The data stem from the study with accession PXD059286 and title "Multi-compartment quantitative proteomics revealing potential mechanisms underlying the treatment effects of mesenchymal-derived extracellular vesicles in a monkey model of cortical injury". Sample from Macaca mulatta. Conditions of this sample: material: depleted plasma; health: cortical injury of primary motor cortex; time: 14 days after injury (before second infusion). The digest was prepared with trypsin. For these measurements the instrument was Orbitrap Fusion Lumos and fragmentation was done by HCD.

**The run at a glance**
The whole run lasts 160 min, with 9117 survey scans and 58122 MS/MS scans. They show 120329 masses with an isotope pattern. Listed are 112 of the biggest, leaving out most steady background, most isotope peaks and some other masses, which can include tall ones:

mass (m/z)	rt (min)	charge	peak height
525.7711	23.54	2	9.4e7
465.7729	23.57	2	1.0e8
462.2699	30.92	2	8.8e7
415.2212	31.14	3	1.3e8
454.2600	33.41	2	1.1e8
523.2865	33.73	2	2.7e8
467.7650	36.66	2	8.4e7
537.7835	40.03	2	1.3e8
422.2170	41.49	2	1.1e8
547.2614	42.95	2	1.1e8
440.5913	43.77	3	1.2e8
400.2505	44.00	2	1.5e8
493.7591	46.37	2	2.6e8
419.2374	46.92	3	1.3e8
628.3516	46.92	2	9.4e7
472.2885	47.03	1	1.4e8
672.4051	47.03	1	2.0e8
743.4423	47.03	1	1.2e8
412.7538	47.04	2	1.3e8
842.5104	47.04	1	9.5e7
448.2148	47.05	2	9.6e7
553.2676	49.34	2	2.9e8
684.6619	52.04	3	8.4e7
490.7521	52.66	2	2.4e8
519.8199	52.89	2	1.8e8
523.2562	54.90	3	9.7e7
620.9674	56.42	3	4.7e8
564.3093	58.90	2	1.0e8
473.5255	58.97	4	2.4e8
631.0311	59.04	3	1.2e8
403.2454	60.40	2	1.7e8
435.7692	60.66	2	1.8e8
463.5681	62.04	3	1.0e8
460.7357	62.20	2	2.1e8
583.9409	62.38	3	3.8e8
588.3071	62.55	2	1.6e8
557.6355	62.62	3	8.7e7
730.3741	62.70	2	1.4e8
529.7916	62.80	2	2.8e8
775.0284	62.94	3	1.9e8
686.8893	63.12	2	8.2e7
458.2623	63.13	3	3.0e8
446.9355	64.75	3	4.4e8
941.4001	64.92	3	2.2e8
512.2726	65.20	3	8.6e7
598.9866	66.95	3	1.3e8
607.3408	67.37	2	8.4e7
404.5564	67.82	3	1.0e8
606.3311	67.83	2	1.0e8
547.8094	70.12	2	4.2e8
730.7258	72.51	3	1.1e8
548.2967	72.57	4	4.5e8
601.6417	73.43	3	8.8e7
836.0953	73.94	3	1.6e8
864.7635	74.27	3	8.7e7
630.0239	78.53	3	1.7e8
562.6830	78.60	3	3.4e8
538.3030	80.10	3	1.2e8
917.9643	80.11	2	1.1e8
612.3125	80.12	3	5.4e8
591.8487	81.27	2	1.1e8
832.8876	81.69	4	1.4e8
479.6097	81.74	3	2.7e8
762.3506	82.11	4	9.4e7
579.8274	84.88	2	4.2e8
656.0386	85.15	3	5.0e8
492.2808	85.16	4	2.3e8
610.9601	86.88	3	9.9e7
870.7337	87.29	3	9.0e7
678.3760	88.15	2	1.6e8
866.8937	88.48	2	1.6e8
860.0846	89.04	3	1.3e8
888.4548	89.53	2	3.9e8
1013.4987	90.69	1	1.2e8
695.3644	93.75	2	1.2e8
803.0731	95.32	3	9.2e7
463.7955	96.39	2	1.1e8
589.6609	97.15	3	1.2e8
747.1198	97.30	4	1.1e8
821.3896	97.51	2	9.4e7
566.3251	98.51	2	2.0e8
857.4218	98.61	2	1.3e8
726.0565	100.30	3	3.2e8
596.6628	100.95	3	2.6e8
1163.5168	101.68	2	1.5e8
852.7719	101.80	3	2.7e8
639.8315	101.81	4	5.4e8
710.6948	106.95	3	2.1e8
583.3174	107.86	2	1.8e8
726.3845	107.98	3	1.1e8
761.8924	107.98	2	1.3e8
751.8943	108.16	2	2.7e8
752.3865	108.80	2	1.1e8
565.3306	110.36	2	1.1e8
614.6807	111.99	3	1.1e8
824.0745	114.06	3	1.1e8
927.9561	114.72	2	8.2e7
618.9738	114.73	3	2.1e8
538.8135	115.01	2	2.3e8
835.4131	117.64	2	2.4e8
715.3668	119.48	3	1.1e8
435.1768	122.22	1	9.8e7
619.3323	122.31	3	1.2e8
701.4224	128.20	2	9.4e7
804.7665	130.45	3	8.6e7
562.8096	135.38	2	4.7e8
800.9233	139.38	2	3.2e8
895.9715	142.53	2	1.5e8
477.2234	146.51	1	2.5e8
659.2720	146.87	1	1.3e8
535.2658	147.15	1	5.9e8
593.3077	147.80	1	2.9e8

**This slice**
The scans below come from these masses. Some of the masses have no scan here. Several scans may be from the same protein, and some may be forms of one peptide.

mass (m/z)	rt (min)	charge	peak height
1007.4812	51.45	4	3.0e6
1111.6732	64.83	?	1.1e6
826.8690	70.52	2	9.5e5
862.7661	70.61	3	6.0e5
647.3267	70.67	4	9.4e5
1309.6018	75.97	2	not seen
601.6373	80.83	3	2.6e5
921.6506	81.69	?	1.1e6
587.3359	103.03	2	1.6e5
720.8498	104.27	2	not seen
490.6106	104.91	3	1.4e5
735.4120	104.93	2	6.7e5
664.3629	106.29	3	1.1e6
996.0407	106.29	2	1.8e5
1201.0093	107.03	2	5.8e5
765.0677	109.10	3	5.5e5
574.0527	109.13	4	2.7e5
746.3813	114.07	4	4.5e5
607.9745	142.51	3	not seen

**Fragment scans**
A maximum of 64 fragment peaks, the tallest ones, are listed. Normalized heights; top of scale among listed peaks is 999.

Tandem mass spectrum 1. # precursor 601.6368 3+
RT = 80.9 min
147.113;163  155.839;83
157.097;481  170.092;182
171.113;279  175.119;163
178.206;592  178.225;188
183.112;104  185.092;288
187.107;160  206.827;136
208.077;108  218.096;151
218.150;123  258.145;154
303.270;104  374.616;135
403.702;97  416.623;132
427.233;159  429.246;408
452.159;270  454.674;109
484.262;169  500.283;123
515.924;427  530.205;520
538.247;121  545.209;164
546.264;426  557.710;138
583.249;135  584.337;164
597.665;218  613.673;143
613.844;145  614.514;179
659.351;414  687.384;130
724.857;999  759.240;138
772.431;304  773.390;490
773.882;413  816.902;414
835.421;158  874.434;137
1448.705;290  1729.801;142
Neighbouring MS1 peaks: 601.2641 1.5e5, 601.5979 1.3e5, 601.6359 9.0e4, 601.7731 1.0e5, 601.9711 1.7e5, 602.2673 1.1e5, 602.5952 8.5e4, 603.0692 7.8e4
Peptide: AVSPPASNMLKMEWNK
Estimated confidence: 90%
Identified fragments: 724.857 y12++, 773.390 y13++, 515.924 y13+++, 816.902 y14++, 1448.705 y12, 171.113 b2, 147.113 y1, 835.421 y6, 258.145 b3

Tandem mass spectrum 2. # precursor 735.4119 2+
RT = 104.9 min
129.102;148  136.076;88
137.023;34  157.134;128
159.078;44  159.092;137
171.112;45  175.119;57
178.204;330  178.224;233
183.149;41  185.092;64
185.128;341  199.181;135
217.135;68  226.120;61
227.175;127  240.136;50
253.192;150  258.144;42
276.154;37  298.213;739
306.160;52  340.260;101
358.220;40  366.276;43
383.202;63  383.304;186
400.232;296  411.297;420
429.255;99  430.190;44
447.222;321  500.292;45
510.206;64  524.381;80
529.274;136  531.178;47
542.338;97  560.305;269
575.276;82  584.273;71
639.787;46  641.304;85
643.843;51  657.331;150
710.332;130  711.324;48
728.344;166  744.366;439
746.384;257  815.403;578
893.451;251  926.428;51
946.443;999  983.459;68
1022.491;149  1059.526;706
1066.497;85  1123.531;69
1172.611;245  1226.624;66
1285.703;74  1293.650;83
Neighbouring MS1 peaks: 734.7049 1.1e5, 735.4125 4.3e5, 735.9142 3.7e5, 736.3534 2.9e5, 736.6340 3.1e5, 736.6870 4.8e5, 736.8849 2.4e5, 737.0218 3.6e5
Peptide: IALLLMASQEPQR
Estimated confidence: 99%
Identified fragments: 946.443 y8, 298.213 b3, 1059.526 y9, 815.403 y7, 744.366 y6, 411.297 b4, 185.128 b2, 400.232 y3, 1172.611 y10, 383.304 a4, 657.331 y5, 529.274 y4, 199.181 int. LL-CO, 157.134 a2, 227.175 int. LL, 340.260 int. LLL, 429.255 int. LLMA, 524.381 b5, 1285.703 y11, 383.202 y3-NH3, 226.120 int. PQ, 175.119 y1, 159.078 int. AS
Another precursor seems to contribute: EGFGHLSPTGTTEFWLGNEK (3+, m/z 736.35): 276.154 y2, 447.222 y4, 560.305 y5, 641.304 b6, 746.384 y6, 893.451 y7, 983.459 b10, 1022.491 y8

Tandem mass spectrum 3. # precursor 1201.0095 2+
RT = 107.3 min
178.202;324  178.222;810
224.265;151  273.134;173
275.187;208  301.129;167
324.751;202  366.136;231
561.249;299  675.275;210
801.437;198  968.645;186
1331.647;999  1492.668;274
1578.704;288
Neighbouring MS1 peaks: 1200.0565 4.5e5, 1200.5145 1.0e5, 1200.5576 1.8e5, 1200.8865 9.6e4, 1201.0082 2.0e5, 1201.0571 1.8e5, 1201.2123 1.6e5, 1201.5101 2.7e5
Peptide: TPDFC(+57.02)AMSC(+57.02)PPSLVYNPC(+57.02)ER
Estimated confidence: 60%
Runners-up: another sequence or form, 40%
Identified fragments: 1331.647 y11, 561.249 y4, 1578.704 y13, 675.275 y5

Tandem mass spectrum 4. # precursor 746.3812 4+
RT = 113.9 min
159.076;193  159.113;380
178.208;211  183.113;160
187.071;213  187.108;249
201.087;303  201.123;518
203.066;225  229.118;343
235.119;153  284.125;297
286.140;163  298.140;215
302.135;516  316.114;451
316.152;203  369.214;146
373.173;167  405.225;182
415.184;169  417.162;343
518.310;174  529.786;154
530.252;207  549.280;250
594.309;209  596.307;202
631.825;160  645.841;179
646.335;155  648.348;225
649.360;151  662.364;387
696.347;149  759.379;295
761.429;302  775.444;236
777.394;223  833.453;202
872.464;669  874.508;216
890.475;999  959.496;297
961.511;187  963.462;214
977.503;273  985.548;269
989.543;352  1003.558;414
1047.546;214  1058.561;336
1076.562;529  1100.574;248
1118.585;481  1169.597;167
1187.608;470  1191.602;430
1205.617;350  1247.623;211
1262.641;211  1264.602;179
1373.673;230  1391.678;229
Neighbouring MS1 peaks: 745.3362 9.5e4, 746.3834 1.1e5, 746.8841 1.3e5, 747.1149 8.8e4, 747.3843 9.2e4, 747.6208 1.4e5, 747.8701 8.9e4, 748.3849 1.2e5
Peptide: no peptide assigned

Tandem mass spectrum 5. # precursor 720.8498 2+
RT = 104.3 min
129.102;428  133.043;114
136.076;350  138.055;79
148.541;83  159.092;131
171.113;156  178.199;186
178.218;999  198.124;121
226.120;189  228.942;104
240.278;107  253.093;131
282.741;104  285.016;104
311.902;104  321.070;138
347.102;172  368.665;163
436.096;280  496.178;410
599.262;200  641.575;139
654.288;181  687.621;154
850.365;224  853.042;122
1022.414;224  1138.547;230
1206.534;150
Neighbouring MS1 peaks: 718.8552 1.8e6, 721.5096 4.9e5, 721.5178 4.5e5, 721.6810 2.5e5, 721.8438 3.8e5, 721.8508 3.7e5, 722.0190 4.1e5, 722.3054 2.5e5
Peptide: no confident match

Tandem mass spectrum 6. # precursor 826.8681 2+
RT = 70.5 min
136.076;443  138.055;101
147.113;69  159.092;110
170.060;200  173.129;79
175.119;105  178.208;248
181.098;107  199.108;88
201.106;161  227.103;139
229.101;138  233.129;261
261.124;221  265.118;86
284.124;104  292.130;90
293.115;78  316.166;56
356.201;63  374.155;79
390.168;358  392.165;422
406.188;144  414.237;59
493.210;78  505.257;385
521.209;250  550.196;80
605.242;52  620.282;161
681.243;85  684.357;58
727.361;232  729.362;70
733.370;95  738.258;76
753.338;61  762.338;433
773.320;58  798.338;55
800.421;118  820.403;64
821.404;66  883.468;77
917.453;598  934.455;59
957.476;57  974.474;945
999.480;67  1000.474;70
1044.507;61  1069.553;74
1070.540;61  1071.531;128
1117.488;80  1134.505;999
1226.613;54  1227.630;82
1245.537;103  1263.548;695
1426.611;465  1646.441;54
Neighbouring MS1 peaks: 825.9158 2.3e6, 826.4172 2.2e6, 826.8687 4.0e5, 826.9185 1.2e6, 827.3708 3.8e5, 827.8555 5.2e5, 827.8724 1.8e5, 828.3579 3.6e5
Peptide: none found
Several fragments fit a peptide of similar m/z: MPYEC(+57.02)GPSLDVC(+57.02)AR (2+, m/z 827.86): 175.119 y1, 229.101 b2, 392.165 b3, 406.188 y3, 505.257 y4, 521.209 b4, 620.282 y5, 733.370 y6, 738.258 b6, 820.403 y7, 917.453 y8, 974.474 y9, 1134.505 y10, 1263.548 y11, 1426.611 y12

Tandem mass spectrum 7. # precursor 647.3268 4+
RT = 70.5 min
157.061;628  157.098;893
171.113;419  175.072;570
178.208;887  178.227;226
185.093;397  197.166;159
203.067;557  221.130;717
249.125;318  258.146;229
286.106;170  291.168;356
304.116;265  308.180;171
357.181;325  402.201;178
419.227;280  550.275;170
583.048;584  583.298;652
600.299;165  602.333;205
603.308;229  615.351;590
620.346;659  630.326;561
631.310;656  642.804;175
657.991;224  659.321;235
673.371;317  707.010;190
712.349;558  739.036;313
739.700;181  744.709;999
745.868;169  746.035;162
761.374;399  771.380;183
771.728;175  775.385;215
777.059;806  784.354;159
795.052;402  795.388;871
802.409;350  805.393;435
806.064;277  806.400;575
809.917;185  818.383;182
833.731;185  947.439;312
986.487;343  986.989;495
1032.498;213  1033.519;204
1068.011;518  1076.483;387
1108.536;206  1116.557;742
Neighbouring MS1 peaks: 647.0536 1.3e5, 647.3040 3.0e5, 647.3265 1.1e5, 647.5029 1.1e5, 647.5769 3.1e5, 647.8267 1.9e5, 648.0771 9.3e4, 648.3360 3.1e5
Compared with scan 1, this peptide measures about 783.39 Da heavier. The peaks in common include that scan's b2 and b3. Moved by the same mass, divided by the ion's charge: that scan's y12++ to 1116.557 (y20++ here), y13+++ to 777.059 (y21+++ here).
Peptide: AVSPPASNMLKMEWNKEAAANAQK
Estimated confidence: 90%
Identified fragments: 744.709 y20+++, 777.059 y21+++, 1116.557 y20++, 583.298 y21++++ M+1, 583.048 y21++++, 806.400 y22+++ M+1, 712.349 y19+++, 1068.011 y19++, 171.113 b2, 802.409 y8, 673.371 y7, 806.064 y22+++, 258.146 b3, 1032.498 y18++, 602.333 y6, 809.917 y14++, 771.380 b22+++, 745.868 y13++
Another precursor seems to contribute: SDTFYSFKYEIKEGDC(+57.02)PVQSGK (4+, m/z 647.05): 203.067 b2, 291.168 y3, 304.116 b3, 419.227 y4, 615.351 y6, 775.385 y7

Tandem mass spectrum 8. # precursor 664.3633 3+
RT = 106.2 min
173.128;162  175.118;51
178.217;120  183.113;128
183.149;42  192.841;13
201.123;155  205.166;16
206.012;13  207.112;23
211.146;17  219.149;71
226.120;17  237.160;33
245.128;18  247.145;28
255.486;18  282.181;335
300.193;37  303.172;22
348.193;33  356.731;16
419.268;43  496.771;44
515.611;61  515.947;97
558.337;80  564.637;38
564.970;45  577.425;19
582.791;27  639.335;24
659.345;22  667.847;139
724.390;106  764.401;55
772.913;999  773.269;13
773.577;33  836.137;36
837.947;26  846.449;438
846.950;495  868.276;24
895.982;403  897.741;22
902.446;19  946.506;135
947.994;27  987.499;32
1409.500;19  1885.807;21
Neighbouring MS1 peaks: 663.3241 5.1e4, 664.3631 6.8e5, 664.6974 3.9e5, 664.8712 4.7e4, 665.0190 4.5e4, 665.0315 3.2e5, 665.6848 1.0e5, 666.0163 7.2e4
Peptide: VTVFPIGIGDRYDAAQLR
Estimated confidence: 99%
Identified fragments: 772.913 y14++, 846.950 y15++ M+1, 846.449 y15++, 895.982 y16++, 282.181 b3-H2O, 173.128 a2, 201.123 b2, 667.847 y12++, 946.506 y17++, 183.113 b2-H2O, 724.390 y13++, 558.337 y5, 219.149 int. VF-CO, 764.401 y14-NH3++, 175.118 y1, 564.970 y15+++ M+1, 496.771 y8++, 183.149 int. PI-CO, 564.637 y15+++, 300.193 b3, 348.193 int. TVF, 247.145 int. VF, 582.791 y10++, 639.335 y11++, 245.128 int. FP, 211.146 int. PI

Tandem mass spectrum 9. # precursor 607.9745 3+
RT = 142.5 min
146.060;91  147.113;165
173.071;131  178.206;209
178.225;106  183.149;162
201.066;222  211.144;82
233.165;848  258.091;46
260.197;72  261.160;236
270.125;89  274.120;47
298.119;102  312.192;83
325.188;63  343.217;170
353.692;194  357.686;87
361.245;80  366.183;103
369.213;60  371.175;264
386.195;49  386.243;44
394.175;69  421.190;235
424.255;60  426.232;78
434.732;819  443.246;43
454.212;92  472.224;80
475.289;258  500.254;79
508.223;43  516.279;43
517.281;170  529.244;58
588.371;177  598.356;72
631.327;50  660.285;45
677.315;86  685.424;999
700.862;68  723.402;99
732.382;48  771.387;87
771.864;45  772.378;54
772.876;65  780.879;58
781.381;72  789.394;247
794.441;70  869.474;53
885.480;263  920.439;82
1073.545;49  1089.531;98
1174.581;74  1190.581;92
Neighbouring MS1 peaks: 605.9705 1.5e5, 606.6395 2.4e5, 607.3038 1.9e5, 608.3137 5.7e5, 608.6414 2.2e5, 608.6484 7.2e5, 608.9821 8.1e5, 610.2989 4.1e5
Peptide: IFADGKTWSYTYLEK
Estimated confidence: 55%
Runners-up: another sequence or form, 45%
Identified fragments: 233.165 a2, 261.160 b2, 147.113 y1, 1089.531 y8, 1190.581 y9, 781.381 y13++, 772.876 y13-NH3++, 772.378 y13-H2O++

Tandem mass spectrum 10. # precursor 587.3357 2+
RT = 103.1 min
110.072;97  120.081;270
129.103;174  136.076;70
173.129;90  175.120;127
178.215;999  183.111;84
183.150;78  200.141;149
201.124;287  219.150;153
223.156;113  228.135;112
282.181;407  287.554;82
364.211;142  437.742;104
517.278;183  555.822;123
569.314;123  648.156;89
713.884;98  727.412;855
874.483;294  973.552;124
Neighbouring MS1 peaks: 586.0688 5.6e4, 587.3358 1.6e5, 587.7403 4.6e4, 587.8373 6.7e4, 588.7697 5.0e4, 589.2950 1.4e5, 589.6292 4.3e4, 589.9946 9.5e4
Relative to scan 8, this peptide measures about 817.41 Da lighter. Recurring here: that scan's b2 and y1. Shifted by that mass, divided by the ion's charge: that scan's y14++ to 364.211 (y7++ here), y15++ to 437.742 (y8++ here).
Peptide: VTVFPIGIGDR
Estimated confidence: 99%
Identified fragments: 727.412 y7, 282.181 b3-H2O, 874.483 y8, 201.124 b2, 120.081 Imm-F, 517.278 y5, 364.211 y7++, 175.120 y1, 973.552 y9, 228.135 int. GIG, 437.742 y8++, 173.129 a2, 183.111 b2-H2O

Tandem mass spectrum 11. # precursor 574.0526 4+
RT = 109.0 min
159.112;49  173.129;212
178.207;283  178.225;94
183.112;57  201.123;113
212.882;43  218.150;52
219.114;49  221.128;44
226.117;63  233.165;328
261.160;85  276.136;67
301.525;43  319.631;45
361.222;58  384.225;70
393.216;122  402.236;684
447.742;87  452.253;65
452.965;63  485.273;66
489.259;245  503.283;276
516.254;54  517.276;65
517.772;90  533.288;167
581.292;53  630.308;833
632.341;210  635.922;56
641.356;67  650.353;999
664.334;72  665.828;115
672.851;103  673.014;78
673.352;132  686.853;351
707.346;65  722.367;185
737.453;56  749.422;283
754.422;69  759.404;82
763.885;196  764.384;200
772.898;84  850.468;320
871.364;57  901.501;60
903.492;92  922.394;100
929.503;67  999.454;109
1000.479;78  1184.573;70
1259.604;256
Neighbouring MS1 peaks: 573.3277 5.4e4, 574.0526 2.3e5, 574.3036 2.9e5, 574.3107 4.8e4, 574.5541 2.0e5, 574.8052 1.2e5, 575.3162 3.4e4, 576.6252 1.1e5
Peptide: LFKDIHFEGGDIATVFTPSAK
Estimated confidence: 99%
Identified fragments: 650.353 y6, 630.308 b11++, 402.236 y4, 686.853 b12++, 233.165 a2, 850.468 y8, 749.422 y7, 503.283 y5, 1259.604 b11, 632.341 y13++, 764.384 b14-NH3++, 763.885 b14-H2O++, 722.367 b13++, 201.123 y2-NH3, 903.492 y9-H2O, 261.160 b2, 772.898 b14++, 384.225 y4-H2O, 754.422 b6, 485.273 y5-H2O, 452.253 y9-H2O++, 901.501 b7, 218.150 y2

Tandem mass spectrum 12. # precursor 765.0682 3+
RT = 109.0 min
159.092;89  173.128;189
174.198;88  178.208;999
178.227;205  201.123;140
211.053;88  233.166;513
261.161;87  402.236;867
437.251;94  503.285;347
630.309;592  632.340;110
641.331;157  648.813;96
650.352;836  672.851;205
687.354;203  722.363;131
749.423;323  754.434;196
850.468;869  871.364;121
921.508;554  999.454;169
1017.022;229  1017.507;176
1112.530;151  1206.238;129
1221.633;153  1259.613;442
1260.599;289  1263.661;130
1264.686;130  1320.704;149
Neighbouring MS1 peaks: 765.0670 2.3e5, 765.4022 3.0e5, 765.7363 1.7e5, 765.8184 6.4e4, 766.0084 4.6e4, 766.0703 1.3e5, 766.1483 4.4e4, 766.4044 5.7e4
Same neutral mass as scan 11, in a different charge state and at about the same time. Shared peaks include scan 11's b11++, b13++, y4, y5, y6, y7, y8 and y13++.
Peptide: LFKDIHFEGGDIATVFTPSAK
Estimated confidence: 99%
Identified fragments: 850.468 y8, 402.236 y4, 650.352 y6, 630.309 b11++, 921.508 y9, 233.166 a2, 1259.613 b11, 503.285 y5, 749.423 y7, 1017.022 y19++, 754.434 b6, 201.123 y2-NH3, 722.363 b13++, 1263.661 y13, 632.340 y13++, 261.161 b2

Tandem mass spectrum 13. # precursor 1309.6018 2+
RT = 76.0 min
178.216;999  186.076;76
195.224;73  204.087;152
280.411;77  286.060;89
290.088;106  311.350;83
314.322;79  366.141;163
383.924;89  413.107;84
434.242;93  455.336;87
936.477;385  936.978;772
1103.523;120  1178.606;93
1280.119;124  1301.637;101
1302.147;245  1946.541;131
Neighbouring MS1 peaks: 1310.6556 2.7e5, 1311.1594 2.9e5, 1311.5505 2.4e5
Peptide: no reliable match

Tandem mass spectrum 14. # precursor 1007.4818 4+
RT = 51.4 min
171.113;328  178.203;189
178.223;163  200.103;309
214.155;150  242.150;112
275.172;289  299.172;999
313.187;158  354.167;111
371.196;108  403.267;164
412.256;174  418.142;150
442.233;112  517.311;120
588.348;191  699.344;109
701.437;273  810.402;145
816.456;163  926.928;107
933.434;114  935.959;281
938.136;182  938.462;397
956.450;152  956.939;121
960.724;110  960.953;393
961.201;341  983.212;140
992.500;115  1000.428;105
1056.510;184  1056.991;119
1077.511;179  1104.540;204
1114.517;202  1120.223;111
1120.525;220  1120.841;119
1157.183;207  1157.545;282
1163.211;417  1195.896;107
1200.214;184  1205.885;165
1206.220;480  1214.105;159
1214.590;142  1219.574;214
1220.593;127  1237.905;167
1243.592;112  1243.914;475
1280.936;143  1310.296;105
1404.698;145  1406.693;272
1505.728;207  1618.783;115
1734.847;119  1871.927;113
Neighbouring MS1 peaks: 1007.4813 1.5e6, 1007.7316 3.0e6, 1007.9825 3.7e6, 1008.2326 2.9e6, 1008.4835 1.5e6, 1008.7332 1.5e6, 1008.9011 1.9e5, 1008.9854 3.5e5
Peptide: unassigned

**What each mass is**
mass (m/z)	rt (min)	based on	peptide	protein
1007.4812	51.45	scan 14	not assigned	-
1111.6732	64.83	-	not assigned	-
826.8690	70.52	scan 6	not assigned	-
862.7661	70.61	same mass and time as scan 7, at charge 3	AVSPPASNMLKMEWNKEAAANAQK	CRISP3
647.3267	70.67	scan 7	AVSPPASNMLKMEWNKEAAANAQK	CRISP3
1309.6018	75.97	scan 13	not assigned	-
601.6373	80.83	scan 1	AVSPPASNMLKMEWNK	CRISP3
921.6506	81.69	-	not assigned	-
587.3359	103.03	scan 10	VTVFPIGIGDR	VWF
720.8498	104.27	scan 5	not assigned	-
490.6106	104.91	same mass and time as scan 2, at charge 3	IALLLMASQEPQR	VWF
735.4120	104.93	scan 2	IALLLMASQEPQR	VWF
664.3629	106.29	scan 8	VTVFPIGIGDRYDAAQLR	VWF
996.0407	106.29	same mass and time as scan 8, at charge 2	VTVFPIGIGDRYDAAQLR	VWF
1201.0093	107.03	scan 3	TPDFC(+57.02)AMSC(+57.02)PPSLVYNPC(+57.02)ER (uncertain)	VWF, if the peptide is right
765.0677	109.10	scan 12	LFKDIHFEGGDIATVFTPSAK	F11
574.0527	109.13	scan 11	LFKDIHFEGGDIATVFTPSAK	F11
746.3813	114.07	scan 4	not assigned	-
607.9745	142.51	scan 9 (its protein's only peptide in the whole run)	IFADGKTWSYTYLEK (uncertain)	TENM4, if the peptide is right (rests on one peptide)

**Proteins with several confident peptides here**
- Scans 1 and 7: 2 peptides of Cysteine rich secretory protein 3 (CRISP3, F7FY55). These scans cover residues 102-125 of its 295 residues.
- Scans 2, 8 and 10: 3 peptides of von Willebrand factor (VWF, F5XVB6). These scans cover residues 1380-1392 and 1820-1837 of its 2813 residues. Scan 3 may belong here too.